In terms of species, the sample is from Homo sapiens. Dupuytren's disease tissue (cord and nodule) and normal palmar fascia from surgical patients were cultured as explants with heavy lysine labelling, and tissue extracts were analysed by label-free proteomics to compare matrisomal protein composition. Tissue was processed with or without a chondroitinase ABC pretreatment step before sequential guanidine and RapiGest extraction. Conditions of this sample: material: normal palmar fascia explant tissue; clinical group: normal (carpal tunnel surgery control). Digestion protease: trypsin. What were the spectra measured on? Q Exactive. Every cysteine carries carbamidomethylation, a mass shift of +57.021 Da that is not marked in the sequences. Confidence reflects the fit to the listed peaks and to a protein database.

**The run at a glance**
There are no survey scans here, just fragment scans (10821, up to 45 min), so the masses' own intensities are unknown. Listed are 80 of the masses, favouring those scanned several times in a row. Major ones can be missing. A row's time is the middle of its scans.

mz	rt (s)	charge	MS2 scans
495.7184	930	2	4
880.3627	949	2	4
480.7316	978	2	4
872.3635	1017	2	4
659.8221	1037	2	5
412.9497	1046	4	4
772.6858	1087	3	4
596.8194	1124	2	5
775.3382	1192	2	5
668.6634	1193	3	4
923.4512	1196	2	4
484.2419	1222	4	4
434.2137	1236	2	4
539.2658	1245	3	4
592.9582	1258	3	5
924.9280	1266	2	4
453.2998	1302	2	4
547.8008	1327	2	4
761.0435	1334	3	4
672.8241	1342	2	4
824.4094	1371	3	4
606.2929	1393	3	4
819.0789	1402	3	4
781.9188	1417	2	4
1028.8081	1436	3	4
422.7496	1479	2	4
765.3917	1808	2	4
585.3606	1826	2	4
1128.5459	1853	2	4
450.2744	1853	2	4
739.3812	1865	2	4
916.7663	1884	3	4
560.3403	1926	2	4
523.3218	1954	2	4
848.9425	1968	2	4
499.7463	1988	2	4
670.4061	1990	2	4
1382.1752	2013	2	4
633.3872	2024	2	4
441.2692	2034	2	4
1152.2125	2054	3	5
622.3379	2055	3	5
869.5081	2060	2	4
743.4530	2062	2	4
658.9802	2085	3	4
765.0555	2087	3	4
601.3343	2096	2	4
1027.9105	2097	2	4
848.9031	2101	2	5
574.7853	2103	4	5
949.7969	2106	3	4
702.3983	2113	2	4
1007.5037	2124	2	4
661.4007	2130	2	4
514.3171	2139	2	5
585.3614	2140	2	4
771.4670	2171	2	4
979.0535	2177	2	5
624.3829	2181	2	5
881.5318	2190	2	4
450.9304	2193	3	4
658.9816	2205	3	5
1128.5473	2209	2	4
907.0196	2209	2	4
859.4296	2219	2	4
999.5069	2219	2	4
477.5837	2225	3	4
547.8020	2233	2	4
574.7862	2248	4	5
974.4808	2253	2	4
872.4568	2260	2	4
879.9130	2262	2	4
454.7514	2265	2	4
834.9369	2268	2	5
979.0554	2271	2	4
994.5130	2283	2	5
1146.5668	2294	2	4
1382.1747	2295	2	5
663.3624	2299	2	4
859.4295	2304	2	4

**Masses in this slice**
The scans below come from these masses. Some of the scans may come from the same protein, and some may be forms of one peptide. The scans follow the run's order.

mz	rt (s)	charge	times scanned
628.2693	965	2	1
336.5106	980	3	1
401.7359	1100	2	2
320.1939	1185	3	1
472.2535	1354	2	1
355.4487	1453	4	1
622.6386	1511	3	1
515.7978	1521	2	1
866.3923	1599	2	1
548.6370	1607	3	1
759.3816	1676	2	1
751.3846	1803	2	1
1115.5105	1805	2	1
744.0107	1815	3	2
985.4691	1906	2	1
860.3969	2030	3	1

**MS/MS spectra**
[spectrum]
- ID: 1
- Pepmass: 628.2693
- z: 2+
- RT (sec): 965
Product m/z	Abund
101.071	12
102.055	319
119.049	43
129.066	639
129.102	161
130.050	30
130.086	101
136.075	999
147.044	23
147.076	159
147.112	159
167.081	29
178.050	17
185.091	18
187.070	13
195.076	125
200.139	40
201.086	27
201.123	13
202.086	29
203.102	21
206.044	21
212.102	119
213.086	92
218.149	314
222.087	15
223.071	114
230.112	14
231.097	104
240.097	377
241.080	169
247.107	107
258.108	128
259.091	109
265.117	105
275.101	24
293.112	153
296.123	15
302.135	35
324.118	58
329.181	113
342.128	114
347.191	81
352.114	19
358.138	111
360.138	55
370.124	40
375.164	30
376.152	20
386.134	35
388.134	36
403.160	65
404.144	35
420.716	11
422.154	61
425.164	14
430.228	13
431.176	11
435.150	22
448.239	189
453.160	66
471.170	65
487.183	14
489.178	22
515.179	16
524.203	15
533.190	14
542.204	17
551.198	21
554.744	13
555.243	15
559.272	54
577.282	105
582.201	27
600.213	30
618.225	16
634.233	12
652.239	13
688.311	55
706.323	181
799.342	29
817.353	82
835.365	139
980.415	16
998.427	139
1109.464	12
Marked peaks: 147.112 y1+, 218.149 y2+, 347.191 y3+, 448.239 y4+, 577.282 y5+, 706.323 y6+, 835.365 y7+, 998.427 y8+, 258.108 b2+, 129.102 y1-H2O+, 130.086 y1-NH3+, 200.139 y2-H2O+, 201.123 y2-NH3+, 329.181 y3-H2O+, 430.228 y4-H2O+, 559.272 y5-H2O+, 688.311 y6-H2O+, 817.353 y7-H2O+, 980.415 y8-H2O+, 1109.464 y9-NH3+, 554.744 y9-H2O++, 240.097 b2-H2O+, 241.080 b2-NH3+, 403.160 b3-H2O+, 404.144 b3-NH3+, 533.190 b4-NH3+, 102.055 a1+, 230.112 a2+, 201.086 int(EA), 203.102 int(ET-CO), 213.086 int(ET-H2O), 231.097 int(ET), 259.091 int(EE), 265.117 int(YE-CO), 275.101 int(YE-H2O), 293.112 int(YE), 302.135 int(TEA), 342.128 int(EET-H2O), 360.138 int(EET), 370.124 int(EEE-H2O), 388.134 int(EEE), 422.154 int(YEE), 431.176 int(ETEA), 489.178 int(EEET), 551.198 int(YEEE), 101.071 immonium Q, 136.075 immonium Y, 555.243 y9-H2O++ isotope
Match: EQYEEETEAK, near certain
From: Myosin-7 (MYH7, P12883) (or a close relative)

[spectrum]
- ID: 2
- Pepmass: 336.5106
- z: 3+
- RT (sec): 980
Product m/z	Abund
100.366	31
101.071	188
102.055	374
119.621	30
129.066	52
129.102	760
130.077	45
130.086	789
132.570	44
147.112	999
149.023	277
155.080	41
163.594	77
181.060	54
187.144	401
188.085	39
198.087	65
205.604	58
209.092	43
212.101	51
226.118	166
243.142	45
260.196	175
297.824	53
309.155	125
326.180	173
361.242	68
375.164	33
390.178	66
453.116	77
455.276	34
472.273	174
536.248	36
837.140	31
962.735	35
Marked peaks: 147.112 y1+, 260.196 y2+, 361.242 y3+, 243.142 b2+, 390.178 b3+, 129.102 y1-H2O+, 130.086 y1-NH3+, 472.273 y4-NH3+, 226.118 b2-NH3+, 326.180 b3-CH4SO+, 101.071 immonium Q, 102.055 immonium E
Match: KNM[Oxidation]EQTIK, near certain
From: Myosin-7 (MYH7, P12883) (or a close relative)

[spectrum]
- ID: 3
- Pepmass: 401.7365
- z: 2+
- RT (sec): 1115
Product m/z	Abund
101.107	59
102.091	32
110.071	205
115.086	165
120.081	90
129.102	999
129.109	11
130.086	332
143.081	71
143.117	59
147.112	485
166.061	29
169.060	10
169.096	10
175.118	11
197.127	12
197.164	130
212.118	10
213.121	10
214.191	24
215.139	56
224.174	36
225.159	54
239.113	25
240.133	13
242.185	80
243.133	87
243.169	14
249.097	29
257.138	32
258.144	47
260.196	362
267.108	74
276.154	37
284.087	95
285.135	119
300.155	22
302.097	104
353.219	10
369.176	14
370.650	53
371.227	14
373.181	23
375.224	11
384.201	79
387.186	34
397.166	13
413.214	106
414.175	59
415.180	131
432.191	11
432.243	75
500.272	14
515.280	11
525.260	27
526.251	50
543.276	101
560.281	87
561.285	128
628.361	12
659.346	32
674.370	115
Marked peaks: 147.112 y1+, 260.196 y2+, 375.224 y3+, 432.243 y4+, 561.285 y5+, 674.370 y6+, 242.185 b2+, 371.227 b3+, 543.276 b5+, 129.102 y1-H2O+, 130.086 y1-NH3+, 243.169 y2-NH3+, 224.174 b2-H2O+, 225.159 b2-NH3+, 353.219 b3-H2O+, 525.260 b5-H2O+, 526.251 b5-NH3+, 101.107 a1+, 214.191 a2+, 515.280 a5+, 284.087 int(EGD-H2O), 300.155 int(LEG), 302.097 int(EGD), 415.180 int(LEGD)
Match: KLEGDLK, toss-up; else KLEGDIK, long shot; else KIEGDLK, long shot
From: Myosin-7 (MYH7, P12883) (or a close relative)

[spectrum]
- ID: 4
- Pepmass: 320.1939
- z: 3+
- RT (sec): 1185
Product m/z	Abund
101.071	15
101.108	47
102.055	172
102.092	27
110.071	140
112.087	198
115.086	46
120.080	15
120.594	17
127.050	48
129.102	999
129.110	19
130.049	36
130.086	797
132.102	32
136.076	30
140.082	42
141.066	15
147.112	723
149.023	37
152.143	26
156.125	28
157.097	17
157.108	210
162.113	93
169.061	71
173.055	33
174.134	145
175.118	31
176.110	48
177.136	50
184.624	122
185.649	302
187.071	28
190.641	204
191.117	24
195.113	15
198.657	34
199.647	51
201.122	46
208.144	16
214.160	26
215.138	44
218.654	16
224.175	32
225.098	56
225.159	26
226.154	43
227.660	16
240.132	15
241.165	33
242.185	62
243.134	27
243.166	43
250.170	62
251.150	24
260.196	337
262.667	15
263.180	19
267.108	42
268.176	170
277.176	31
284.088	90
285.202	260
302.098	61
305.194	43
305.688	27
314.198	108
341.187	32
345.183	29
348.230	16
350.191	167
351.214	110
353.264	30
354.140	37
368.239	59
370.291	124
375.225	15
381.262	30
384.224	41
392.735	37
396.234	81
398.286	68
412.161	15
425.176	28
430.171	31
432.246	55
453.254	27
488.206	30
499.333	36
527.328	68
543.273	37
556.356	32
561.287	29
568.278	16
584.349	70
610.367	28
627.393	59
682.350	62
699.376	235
Marked peaks: 147.112 y1+, 260.196 y2+, 375.225 y3+, 432.246 y4+, 561.287 y5+, 285.202 b2+, 398.286 b3+, 199.647 b3++, 527.328 b4+, 584.349 b5+, 699.376 b6+, 350.191 b6++, 129.102 y1-H2O+, 130.086 y1-NH3+, 242.185 y2-H2O+, 543.273 y5-H2O+, 268.176 b2-NH3+, 381.262 b3-NH3+, 190.641 b3-H2O++, 682.350 b6-NH3+, 341.187 b6-H2O++, 370.291 a3+, 499.333 a4+, 556.356 a5+, 169.061 int(EG-H2O), 173.055 int(GD), 187.071 int(EG), 215.138 int(LE-CO), 243.134 int(LE), 284.088 int(EGD-H2O), 302.098 int(EGD), 101.108 immonium K, 102.055 immonium E, 112.087 immonium R-NH3
Match: RKLEGDLK, near certain
From: Myosin-7 (MYH7, P12883) (or a close relative)

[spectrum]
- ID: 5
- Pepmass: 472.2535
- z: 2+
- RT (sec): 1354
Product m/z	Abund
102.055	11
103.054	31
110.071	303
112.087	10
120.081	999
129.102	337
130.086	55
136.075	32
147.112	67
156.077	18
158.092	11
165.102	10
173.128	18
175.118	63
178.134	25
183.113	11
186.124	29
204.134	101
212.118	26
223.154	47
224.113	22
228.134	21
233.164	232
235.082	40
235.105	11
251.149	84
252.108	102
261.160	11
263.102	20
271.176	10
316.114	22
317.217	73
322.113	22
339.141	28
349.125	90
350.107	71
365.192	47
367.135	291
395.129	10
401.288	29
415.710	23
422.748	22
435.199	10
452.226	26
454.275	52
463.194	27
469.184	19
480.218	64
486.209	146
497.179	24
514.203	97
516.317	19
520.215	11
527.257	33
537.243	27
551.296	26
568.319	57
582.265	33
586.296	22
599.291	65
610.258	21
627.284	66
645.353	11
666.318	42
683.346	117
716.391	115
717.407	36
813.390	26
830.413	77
Marked peaks: 147.112 y1+, 204.134 y2+, 317.217 y3+, 454.275 y4+, 568.319 y5+, 683.346 y6+, 830.413 y7+, 415.710 y7++, 261.160 b2+, 627.284 b5+, 129.102 y1-H2O+, 130.086 y1-NH3+, 186.124 y2-H2O+, 551.296 y5-NH3+, 666.318 y6-NH3+, 813.390 y7-NH3+, 610.258 b5-NH3+, 233.164 a2+, 599.291 a5+, 223.154 int(HL-CO), 224.113 int(NH-CO), 235.105 int(FD-CO), 251.149 int(HL), 252.108 int(NH), 263.102 int(FD), 365.192 int(NHL), 367.135 int(DNH), 480.218 int(DNHL), 514.203 int(FDNH), 110.071 immonium H, 120.081 immonium F
Match: LFDNHLGK, near certain
From: Myosin-7 (MYH7, P12883)

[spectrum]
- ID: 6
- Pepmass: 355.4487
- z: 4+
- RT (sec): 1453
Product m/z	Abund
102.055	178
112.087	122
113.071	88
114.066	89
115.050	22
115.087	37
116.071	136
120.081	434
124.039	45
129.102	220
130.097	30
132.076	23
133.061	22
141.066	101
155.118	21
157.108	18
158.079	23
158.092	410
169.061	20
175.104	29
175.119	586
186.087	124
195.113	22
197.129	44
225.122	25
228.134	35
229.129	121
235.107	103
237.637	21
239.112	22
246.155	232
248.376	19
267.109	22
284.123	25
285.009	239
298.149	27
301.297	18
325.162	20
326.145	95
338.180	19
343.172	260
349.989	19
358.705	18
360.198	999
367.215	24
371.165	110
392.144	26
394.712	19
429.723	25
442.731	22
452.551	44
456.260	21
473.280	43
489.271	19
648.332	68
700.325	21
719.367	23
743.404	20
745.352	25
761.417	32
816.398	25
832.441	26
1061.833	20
Marked peaks: 175.119 y1+, 246.155 y2+, 360.198 y3+, 473.280 y4+, 129.102 b2++, 648.332 b5+, 761.417 b6+, 157.108 y1-H2O+, 158.092 y1-NH3+, 229.129 y2-NH3+, 343.172 y3-NH3+, 743.404 b6-H2O+, 429.723 b7-NH3++, 186.087 int(NA), 228.134 int(LN), 392.144 int(DFE), 102.055 immonium E, 112.087 immonium R-NH3, 120.081 immonium F
Match: KKDFELNALNAR, near certain
From: Myosin-7 (MYH7, P12883)

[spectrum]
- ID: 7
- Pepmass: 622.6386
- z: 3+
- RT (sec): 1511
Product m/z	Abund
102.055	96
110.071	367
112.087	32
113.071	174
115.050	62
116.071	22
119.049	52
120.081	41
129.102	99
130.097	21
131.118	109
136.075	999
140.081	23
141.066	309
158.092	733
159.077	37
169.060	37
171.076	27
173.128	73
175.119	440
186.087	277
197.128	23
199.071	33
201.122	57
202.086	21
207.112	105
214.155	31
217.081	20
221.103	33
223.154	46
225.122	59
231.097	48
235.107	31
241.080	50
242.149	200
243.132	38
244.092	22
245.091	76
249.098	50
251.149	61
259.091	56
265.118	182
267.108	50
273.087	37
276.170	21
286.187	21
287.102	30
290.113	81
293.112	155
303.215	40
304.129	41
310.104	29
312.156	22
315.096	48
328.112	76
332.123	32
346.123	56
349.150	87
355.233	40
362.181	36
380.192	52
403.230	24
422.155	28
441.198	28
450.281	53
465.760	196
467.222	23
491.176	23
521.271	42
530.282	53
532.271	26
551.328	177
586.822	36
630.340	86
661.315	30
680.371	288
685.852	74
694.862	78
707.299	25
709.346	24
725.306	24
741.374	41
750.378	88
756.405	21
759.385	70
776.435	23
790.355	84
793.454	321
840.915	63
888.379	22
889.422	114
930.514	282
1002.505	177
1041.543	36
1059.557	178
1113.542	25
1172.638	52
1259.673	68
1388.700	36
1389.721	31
Marked peaks: 175.119 y1+, 303.215 y2+, 450.281 y3+, 551.328 y4+, 276.170 y4++, 680.371 y5+, 793.454 y6+, 930.514 y7+, 465.760 y7++, 1059.557 y8+, 530.282 y8++, 1172.638 y9+, 586.822 y9++, 1259.673 y10+, 630.340 y10++, 694.862 y11++, 759.385 y12++, 840.915 y13++, 186.087 b2+, 349.150 b3+, 286.187 y2-NH3+, 776.435 y6-NH3+, 1041.543 y8-H2O+, 521.271 y8-H2O++, 685.852 y11-H2O++, 750.378 y12-H2O++, 169.060 b2-NH3+, 332.123 b3-NH3+, 158.092 a2+, 173.128 int(SL-CO), 199.071 int(ES-H2O), 201.122 int(SL), 207.112 int(AY-CO), 217.081 int(ES), 223.154 int(HL-CO), 225.122 int(LE-H2O), 231.097 int(ET), 235.107 int(AY), 241.080 int(EE-H2O), 243.132 int(LE), 249.098 int(EH-H2O), 251.149 int(HL), 259.091 int(EE), 265.118 int(YE-CO), 267.108 int(EH), 293.112 int(YE), 328.112 int(EES-H2O), 346.123 int(EES), 362.181 int(LEH-H2O), 380.192 int(LEH), 422.155 int(YEE), 467.222 int(SLEH), 102.055 immonium E, 110.071 immonium H, 112.087 immonium R-NH3, 120.081 immonium F, 136.075 immonium Y
Match: NAYEESLEHLETFKR, near certain
From: Myosin-7 (MYH7, P12883) (or a close relative)
Probable second peptide in the scan: IQLVEEELDR, 2+, precursor 622.33. Ions: 242.149 b2+, 355.233 b3+, 403.230 y3+, 532.271 y4+, 661.315 y5+, 790.355 y6+, 889.422 y7+, 1002.505 y8+

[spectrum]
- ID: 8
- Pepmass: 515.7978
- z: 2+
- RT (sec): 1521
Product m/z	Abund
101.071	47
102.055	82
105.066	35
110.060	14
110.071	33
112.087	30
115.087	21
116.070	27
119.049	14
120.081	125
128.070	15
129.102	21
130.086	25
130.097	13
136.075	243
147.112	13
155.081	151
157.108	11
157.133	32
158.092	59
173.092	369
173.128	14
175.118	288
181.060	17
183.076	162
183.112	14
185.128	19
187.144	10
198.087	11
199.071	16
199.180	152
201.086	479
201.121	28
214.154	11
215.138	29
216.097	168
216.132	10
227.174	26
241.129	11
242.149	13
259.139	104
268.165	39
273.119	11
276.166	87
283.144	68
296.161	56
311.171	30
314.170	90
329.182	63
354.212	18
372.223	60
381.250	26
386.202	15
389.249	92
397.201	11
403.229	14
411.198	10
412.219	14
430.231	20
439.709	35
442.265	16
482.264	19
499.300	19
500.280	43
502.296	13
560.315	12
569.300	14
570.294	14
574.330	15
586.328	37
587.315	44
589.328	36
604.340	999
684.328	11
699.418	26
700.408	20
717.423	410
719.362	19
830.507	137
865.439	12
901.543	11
Marked peaks: 175.118 y1+, 276.166 y2+, 389.249 y3+, 604.340 y5+, 717.423 y6+, 830.507 y7+, 901.543 y8+, 201.086 b2+, 314.170 b3+, 157.108 y1-H2O+, 158.092 y1-NH3+, 259.139 y2-NH3+, 372.223 y3-NH3+, 499.300 y4-H2O+, 500.280 y4-NH3+, 586.328 y5-H2O+, 587.315 y5-NH3+, 699.418 y6-H2O+, 183.076 b2-H2O+, 296.161 b3-H2O+, 102.055 a1+, 173.092 a2+, 157.133 int(AL-CO), 173.128 int(IS-CO), 183.112 int(IS-H2O), 185.128 int(AL), 187.144 int(LT-CO), 198.087 int(SQ-H2O), 199.180 int(LI-CO), 201.121 int(IS), 214.154 int(QL-CO), 215.138 int(LT), 216.097 int(SQ), 227.174 int(LI), 242.149 int(QL), 311.171 int(ISQ-H2O), 329.182 int(ISQ), 430.231 int(SQLT), 442.265 int(LISQ), 101.071 immonium Q, 112.087 immonium R-NH3
Match: EALISQLTR, near certain
From: Myosin-7 (MYH7, P12883) (or a close relative)
Probable second peptide in the scan: YFESVLDR, 2+, precursor 514.76. Ions: 403.229 y3+, 502.296 y4+, 589.328 y5+, 865.439 y7+

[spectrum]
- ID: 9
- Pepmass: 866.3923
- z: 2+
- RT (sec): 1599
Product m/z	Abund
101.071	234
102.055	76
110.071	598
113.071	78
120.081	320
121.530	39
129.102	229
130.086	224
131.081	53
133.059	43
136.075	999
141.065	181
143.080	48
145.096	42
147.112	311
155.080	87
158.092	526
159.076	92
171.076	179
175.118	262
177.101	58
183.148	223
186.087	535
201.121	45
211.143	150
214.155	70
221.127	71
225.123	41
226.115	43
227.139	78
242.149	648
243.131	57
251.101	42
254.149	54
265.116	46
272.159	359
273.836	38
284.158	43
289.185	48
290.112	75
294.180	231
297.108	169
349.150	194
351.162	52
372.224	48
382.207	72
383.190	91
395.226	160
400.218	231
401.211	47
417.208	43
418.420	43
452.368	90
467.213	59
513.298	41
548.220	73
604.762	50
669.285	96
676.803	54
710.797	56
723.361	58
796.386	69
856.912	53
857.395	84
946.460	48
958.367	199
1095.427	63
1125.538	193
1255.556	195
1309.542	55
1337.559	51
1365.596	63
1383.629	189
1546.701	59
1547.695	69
Marked peaks: 147.112 y1+, 294.180 y2+, 395.226 y3+, 1383.629 y11+, 1546.701 y12+, 186.087 b2+, 349.150 b3+, 958.367 b8+, 1095.427 b9+, 548.220 b9++, 604.762 b10++, 1337.559 b11+, 669.285 b11++, 129.102 y1-H2O+, 130.086 y1-NH3+, 710.797 b12-H2O++, 158.092 a2+, 857.395 precursor-H2O++, 201.121 int(SL), 225.123 int(LE-H2O), 243.131 int(LE), 265.116 int(LE[Cation:Na]), 102.055 immonium E, 110.071 immonium H, 120.081 immonium F, 136.075 immonium Y, 1547.695 y12+ isotope
Match: NAYEESLEHLETFK, carrying a sodium ion in place of a proton (+21.982 Da) at an undetermined site, very likely
From: Myosin-7 (MYH7, P12883) (or a close relative)

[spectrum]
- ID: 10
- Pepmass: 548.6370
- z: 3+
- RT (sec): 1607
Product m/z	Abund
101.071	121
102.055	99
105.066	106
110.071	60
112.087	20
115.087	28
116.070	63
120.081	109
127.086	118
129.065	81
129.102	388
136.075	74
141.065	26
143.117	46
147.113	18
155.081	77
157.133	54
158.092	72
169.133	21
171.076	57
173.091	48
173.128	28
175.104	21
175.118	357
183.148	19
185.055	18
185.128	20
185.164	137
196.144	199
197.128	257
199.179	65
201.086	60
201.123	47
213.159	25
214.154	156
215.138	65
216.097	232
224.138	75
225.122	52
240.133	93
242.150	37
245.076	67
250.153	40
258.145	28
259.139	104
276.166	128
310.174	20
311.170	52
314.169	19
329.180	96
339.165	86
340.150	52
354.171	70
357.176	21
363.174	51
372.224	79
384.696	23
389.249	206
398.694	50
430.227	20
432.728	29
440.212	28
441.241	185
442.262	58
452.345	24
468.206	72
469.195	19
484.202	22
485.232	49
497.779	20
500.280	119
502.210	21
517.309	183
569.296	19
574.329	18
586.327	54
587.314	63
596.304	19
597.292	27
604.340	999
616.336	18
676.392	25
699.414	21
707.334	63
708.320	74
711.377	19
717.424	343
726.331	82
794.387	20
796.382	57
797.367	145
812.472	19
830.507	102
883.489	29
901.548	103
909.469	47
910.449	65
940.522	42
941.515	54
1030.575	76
Relative to scan 8, this peptide measures about 613.31 Da heavier. Recurring here: that scan's y1+, y2+, y3+, y5+, y6+, y7+ and y8+.
Marked peaks: 175.118 y1+, 276.166 y2+, 389.249 y3+, 517.309 y4+, 604.340 y5+, 717.424 y6+, 830.507 y7+, 901.548 y8+, 242.150 b2+, 357.176 b3+, 158.092 y1-NH3+, 259.139 y2-NH3+, 372.224 y3-NH3+, 500.280 y4-NH3+, 250.153 y4-H2O++, 586.327 y5-H2O+, 587.314 y5-NH3+, 699.414 y6-H2O+, 224.138 b2-H2O+, 225.122 b2-NH3+, 339.165 b3-H2O+, 340.150 b3-NH3+, 468.206 b4-H2O+, 469.195 b4-NH3+, 596.304 b5-H2O+, 597.292 b5-NH3+, 726.331 b6-NH3+, 363.174 b6-H2O++, 796.382 b7-H2O+, 797.367 b7-NH3+, 398.694 b7-H2O++, 909.469 b8-H2O+, 910.449 b8-NH3+, 101.071 a1+, 214.154 a2+, 329.180 a3+, 157.133 int(AL-CO), 173.091 int(EA-CO), 173.128 int(IS-CO), 185.128 int(AL), 197.128 int(LT-H2O), 201.086 int(EA), 201.123 int(IS), 215.138 int(LT), 216.097 int(SQ), 240.133 int(EK-H2O), 245.076 int(DE), 258.145 int(EK), 314.169 int(EAL), 430.227 int(SQLT), 442.262 int(KEAL), 502.210 int(DEKE), 102.055 immonium E, 112.087 immonium R-NH3
Match: QLDEKEALISQLTR, near certain
From: Myosin-7 (MYH7, P12883)

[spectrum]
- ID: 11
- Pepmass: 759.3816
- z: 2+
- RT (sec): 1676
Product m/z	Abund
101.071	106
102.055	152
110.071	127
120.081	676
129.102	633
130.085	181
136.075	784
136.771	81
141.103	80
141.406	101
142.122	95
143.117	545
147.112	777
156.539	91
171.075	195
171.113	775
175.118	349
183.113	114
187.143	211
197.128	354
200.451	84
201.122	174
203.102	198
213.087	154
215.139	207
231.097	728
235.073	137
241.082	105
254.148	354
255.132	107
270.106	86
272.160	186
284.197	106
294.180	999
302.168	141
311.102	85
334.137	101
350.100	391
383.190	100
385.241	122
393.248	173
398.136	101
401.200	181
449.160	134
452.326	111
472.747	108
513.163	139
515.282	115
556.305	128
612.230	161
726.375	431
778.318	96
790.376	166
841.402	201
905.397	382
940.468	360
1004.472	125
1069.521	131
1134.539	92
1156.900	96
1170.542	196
Marked peaks: 147.112 y1+, 294.180 y2+, 393.248 y3+, 556.305 y4+, 790.376 y6+, 905.397 y7+, 1004.472 y8+, 171.113 b2+, 284.197 b3+, 385.241 b4+, 129.102 y1-H2O+, 130.085 y1-NH3+, 726.375 y6-CH4SO+, 841.402 y7-CH4SO+, 940.468 y8-CH4SO+, 1069.521 y9-CH4SO+, 143.117 a2+, 187.143 int(LT-CO), 197.128 int(LT-H2O), 203.102 int(TE-CO), 213.087 int(TE-H2O), 215.139 int(LT), 231.097 int(TE), 235.073 int(SM[Oxidation]), 254.148 int(GLT-H2O), 272.160 int(GLT), 311.102 int(M[Oxidation]Y), 350.100 int(DSM[Oxidation]), 398.136 int(SM[Oxidation]Y), 401.200 int(GLTE), 513.163 int(DSM[Oxidation]Y), 102.055 immonium E, 120.081 immonium F, 136.075 immonium Y
Match: LGLTEVDSM[Oxidation]YVFK, near certain
From: Calsequestrin-1 (CASQ1, P31415)

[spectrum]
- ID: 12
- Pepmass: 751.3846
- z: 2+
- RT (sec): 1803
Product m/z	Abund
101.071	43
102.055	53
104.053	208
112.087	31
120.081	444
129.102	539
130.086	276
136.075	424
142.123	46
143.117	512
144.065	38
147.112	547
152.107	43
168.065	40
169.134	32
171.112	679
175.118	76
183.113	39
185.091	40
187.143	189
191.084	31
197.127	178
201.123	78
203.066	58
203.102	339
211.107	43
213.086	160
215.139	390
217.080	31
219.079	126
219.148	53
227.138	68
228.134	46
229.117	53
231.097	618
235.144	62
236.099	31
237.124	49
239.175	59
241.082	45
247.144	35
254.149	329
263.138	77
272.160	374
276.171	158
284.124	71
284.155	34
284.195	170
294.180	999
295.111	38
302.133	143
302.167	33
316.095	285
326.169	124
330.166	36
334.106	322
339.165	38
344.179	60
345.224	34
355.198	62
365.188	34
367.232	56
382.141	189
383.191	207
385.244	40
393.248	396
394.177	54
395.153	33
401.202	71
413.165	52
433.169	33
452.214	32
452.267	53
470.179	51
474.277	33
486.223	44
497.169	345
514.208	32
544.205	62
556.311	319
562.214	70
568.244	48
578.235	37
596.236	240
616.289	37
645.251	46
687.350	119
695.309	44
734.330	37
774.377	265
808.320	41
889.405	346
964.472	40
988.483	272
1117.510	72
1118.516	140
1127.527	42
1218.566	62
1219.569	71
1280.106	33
Compared with scan 11, this peptide measures about 15.99 Da lighter. Recurring here: scan 11's b2+, b3+, b4+, y1+, y2+, y3+ and y4+. Moved by the same mass: that scan's y6+ to 774.377, y7+ to 889.405, y8+ to 988.483.
Marked peaks: 147.112 y1+, 294.180 y2+, 393.248 y3+, 556.311 y4+, 687.350 y5+, 774.377 y6+, 889.405 y7+, 988.483 y8+, 1117.510 y9+, 1218.566 y10+, 171.112 b2+, 284.195 b3+, 385.244 b4+, 129.102 y1-H2O+, 130.086 y1-NH3+, 276.171 y2-H2O+, 486.223 y8-NH3++, 367.232 b4-H2O+, 143.117 a2+, 187.143 int(LT-CO), 191.084 int(SM-CO), 197.127 int(LT-H2O), 201.123 int(EV-CO), 203.066 int(DS), 203.102 int(TE-CO), 211.107 int(EV-H2O), 213.086 int(TE-H2O), 215.139 int(LT), 219.079 int(SM), 219.148 int(VF-CO), 229.117 int(EV), 231.097 int(TE), 235.144 int(YV-CO), 247.144 int(VF), 254.149 int(GLT-H2O), 263.138 int(YV), 272.160 int(GLT), 284.124 int(VDS-H2O), 295.111 int(MY), 302.133 int(VDS), 316.095 int(DSM-H2O), 326.169 int(LTE-H2O), 330.166 int(TEV), 334.106 int(DSM), 344.179 int(LTE), 382.141 int(SMY), 394.177 int(MYV), 401.202 int(GLTE), 497.169 int(DSMY), 102.055 immonium E, 104.053 immonium M, 120.081 immonium F, 136.075 immonium Y, 1219.569 y10+ isotope
Match: LGLTEVDSMYVFK, near certain
From: Calsequestrin-1 (CASQ1, P31415)

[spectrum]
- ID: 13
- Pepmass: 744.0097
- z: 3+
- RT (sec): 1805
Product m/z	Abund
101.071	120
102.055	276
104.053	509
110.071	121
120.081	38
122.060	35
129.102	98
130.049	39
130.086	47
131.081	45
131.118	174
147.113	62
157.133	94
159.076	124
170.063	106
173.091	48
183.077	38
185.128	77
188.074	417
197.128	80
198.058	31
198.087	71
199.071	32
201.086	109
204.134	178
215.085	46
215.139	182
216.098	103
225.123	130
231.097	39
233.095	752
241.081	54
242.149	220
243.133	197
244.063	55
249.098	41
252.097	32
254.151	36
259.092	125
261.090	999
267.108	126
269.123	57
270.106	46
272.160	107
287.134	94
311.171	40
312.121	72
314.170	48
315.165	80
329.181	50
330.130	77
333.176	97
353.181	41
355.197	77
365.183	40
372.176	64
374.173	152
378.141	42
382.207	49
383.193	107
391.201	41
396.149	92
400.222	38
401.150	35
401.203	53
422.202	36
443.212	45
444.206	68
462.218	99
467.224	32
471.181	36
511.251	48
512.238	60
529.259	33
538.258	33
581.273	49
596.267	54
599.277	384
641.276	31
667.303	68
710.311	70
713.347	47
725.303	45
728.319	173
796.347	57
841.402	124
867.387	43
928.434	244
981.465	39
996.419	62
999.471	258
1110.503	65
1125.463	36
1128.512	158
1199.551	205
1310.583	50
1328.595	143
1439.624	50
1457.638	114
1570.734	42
Marked peaks: 147.113 y1+, 204.134 y2+, 333.176 y3+, 462.218 y4+, 599.277 y5+, 728.319 y6+, 841.402 y7+, 928.434 y8+, 999.471 y9+, 1128.512 y10+, 1199.551 y11+, 1328.595 y12+, 1457.638 y13+, 261.090 b2+, 374.173 b3+, 129.102 y1-H2O+, 130.086 y1-NH3+, 315.165 y3-H2O+, 444.206 y4-H2O+, 710.311 y6-H2O+, 981.465 y9-H2O+, 1110.503 y10-H2O+, 1310.583 y12-H2O+, 1439.624 y13-H2O+, 233.095 a2+, 131.081 int(SA-CO), 157.133 int(AL-CO), 159.076 int(SA), 173.091 int(EA-CO), 183.077 int(EA-H2O), 185.128 int(AL), 198.087 int(QS-H2O), 201.086 int(EA), 215.139 int(EL-CO), 216.098 int(QS), 225.123 int(EL-H2O), 231.097 int(EE-CO), 241.081 int(EE-H2O), 242.149 int(LQ), 243.133 int(EL), 249.098 int(EH-H2O), 254.151 int(SAL-H2O), 259.092 int(EE), 267.108 int(EH), 269.123 int(QSA-H2O), 272.160 int(SAL), 287.134 int(QSA), 311.171 int(LQS-H2O), 312.121 int(EEA-H2O), 314.170 int(ALE), 329.181 int(LQS), 330.130 int(EEA), 372.176 int(LEE), 378.141 int(EHE-H2O), 396.149 int(EHE), 401.203 int(SALE), 443.212 int(ALEE), 467.224 int(SLEH), 101.071 immonium Q, 102.055 immonium E, 104.053 immonium M, 110.071 immonium H
Match: MELQSALEEAEASLEHEEGK, near certain
From: Myosin-7 (MYH7, P12883)

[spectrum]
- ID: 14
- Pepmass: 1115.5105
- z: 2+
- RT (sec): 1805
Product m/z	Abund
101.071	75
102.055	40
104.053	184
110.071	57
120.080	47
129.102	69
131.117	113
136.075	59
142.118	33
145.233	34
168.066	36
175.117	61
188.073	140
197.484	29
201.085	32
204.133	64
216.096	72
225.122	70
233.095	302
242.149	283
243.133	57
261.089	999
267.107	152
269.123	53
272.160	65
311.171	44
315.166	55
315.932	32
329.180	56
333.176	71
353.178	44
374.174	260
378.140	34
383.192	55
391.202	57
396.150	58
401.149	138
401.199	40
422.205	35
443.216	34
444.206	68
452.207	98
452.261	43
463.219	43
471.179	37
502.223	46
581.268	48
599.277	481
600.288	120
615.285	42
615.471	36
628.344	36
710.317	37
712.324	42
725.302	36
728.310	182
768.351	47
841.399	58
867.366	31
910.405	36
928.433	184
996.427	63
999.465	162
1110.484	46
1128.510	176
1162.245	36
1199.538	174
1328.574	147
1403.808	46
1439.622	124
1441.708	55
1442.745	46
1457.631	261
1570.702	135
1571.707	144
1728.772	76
The same neutral mass as scan 13, at another charge and at about the same time. Shared peaks include scan 13's y6+, y7+, y8+, y9+, y10+, y11+, y12+ and y13+.
Marked peaks: 204.133 y2+, 333.176 y3+, 599.277 y5+, 728.310 y6+, 841.399 y7+, 928.433 y8+, 999.465 y9+, 1128.510 y10+, 1199.538 y11+, 600.288 y11++, 1328.574 y12+, 1457.631 y13+, 1570.702 y14+, 1728.772 y16+, 261.089 b2+, 374.174 b3+, 502.223 b4+, 129.102 y1-H2O+, 315.166 y3-H2O+, 444.206 y4-H2O+, 581.268 y5-H2O+, 710.317 y6-H2O+, 910.405 y8-H2O+, 1110.484 y10-H2O+, 1439.622 y13-H2O+, 233.095 a2+, 201.085 int(EA), 216.096 int(QS), 225.122 int(EL-H2O), 242.149 int(LQ), 243.133 int(EL), 267.107 int(EH), 272.160 int(SAL), 311.171 int(LQS-H2O), 329.180 int(LQS), 378.140 int(EHE-H2O), 396.150 int(EHE), 401.199 int(SALE), 101.071 immonium Q, 102.055 immonium E, 104.053 immonium M, 110.071 immonium H, 1571.707 y14+ isotope
Match: MELQSALEEAEASLEHEEGK, near certain
From: Myosin-7 (MYH7, P12883)

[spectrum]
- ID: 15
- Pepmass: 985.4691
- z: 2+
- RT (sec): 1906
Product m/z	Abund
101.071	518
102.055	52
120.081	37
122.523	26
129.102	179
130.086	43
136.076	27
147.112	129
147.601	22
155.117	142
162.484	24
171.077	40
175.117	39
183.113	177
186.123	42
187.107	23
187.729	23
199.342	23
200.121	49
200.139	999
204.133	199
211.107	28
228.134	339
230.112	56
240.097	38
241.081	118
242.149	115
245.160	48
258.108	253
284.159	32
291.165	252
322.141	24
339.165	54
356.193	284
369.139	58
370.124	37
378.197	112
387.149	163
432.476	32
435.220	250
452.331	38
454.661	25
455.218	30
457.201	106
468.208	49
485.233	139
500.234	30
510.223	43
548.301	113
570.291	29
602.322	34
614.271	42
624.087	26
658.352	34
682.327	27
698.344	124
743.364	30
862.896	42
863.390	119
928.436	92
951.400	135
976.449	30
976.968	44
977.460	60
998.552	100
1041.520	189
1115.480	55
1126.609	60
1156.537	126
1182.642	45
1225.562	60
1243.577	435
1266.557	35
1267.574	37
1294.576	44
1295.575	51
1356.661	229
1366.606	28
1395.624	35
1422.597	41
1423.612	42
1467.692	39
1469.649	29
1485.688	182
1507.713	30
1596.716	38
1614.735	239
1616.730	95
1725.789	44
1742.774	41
Marked peaks: 147.112 y1+, 204.133 y2+, 291.165 y3+, 378.197 y4+, 435.220 y5+, 548.301 y6+, 928.436 y9+, 1041.520 y10+, 1156.537 y11+, 1243.577 y12+, 1356.661 y13+, 1485.688 y14+, 743.364 y14++, 1614.735 y15+, 1742.774 y16+, 228.134 b2+, 356.193 b3+, 485.233 b4+, 614.271 b5+, 1294.576 b11+, 129.102 y1-H2O+, 130.086 y1-NH3+, 186.123 y2-H2O+, 187.107 y2-NH3+, 658.352 y7-H2O+, 1225.562 y12-H2O+, 1467.692 y14-H2O+, 1596.716 y15-H2O+, 1725.789 y16-NH3+, 862.896 y16-H2O++, 863.390 y16-NH3++, 211.107 b2-NH3+, 339.165 b3-NH3+, 468.208 b4-NH3+, 200.139 a2+, 976.449 precursor-H2O++, 976.968 precursor-NH3++, 230.112 int(QE-CO), 240.097 int(QE-H2O), 242.149 int(LQ), 258.108 int(QE), 369.139 int(QEE-H2O), 387.149 int(QEE), 500.234 int(LQEE), 101.071 immonium Q, 102.055 immonium E, 1295.575 b11+ isotope
Match: NLQEEISDLTEQLGSSGK + a sodium ion in place of a proton (+21.982 Da) (site open), very likely
From: Myosin-7 (MYH7, P12883)

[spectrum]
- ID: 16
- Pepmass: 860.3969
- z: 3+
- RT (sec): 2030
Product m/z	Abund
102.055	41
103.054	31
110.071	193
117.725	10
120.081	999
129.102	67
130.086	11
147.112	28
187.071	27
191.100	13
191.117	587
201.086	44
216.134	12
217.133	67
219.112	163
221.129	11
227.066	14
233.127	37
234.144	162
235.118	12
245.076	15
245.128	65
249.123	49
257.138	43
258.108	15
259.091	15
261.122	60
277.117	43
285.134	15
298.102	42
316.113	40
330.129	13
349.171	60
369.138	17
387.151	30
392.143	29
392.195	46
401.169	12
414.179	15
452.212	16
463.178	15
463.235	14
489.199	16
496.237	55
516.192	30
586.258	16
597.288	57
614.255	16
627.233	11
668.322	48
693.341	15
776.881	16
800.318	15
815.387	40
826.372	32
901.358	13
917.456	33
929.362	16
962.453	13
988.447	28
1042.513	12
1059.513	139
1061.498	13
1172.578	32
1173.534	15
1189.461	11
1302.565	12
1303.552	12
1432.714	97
Marked peaks: 147.112 y1+, 234.144 y2+, 349.171 y3+, 496.237 y4+, 597.288 y5+, 668.322 y6+, 815.387 y7+, 962.453 y8+, 1059.513 y9+, 1172.578 y10+, 1432.714 y12+, 219.112 b2+, 463.178 b4+, 1173.534 b20++, 129.102 y1-H2O+, 130.086 y1-NH3+, 216.134 y2-H2O+, 776.881 y13-NH3++, 191.117 a2+, 187.071 int(DA), 201.086 int(AE), 217.133 int(PF-CO), 221.129 int(TF-CO), 227.066 int(ED-H2O), 233.127 int(PY-CO), 235.118 int(HP), 245.076 int(ED), 245.128 int(PF), 249.123 int(TF), 257.138 int(FH-CO), 258.108 int(DAA), 259.091 int(EE), 261.122 int(PY), 277.117 int(FE), 285.134 int(FH), 298.102 int(EDA-H2O), 316.113 int(EDA), 330.129 int(AEE), 387.151 int(EDAA), 392.143 int(FED), 392.195 int(PFF), 401.169 int(AAEE), 463.235 int(PFFA), 102.055 immonium E, 110.071 immonium H, 120.081 immonium F
Match: AFEDAAEEFHPYIPFFATFDSK, near certain
From: Calsequestrin-1 (CASQ1, P31415)

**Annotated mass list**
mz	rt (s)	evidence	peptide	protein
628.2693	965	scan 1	EQYEEETEAK	MYH7 (or a close relative)
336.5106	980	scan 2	KNM[Oxidation]EQTIK	MYH7 (or a close relative)
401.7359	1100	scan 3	KLEGDLK (I or L uncertain)	MYH7 (or a close relative)
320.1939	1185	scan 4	RKLEGDLK	MYH7 (or a close relative)
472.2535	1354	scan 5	LFDNHLGK	MYH7
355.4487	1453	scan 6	KKDFELNALNAR	MYH7
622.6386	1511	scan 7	NAYEESLEHLETFKR	MYH7 (or a close relative)
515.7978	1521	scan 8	EALISQLTR	MYH7 (or a close relative)
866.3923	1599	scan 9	NAYEESLEHLETFK, carrying a sodium ion in place of a proton (+21.982 Da) at an undetermined site	MYH7 (or a close relative)
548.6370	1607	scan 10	QLDEKEALISQLTR	MYH7
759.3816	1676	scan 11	LGLTEVDSM[Oxidation]YVFK	CASQ1
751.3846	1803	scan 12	LGLTEVDSMYVFK	CASQ1
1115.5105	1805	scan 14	MELQSALEEAEASLEHEEGK	MYH7
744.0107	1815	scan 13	MELQSALEEAEASLEHEEGK	MYH7
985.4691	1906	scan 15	NLQEEISDLTEQLGSSGK plus a sodium ion in place of a proton (+21.982 Da), site not determined	MYH7
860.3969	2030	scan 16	AFEDAAEEFHPYIPFFATFDSK	CASQ1

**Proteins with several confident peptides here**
- Scans 1, 2, 3, 4, 5, 6, 7, 8, 9, 10, 13, 14 and 15: 12 peptides of Myosin-7 (MYH7, P12883). These scans cover residues 552-559, 1053-1060, 1082-1093, 1290-1303, 1345-1354, 1486-1500, 1504-1521, 1538-1557 and 1784-1791 of its 1935 residues. 7 of the peptides could also come from a close relative.
- Scans 11, 12 and 16: 2 peptides of Calsequestrin-1 (CASQ1, P31415). These scans cover residues 121-133 and 196-217 of its 396 residues.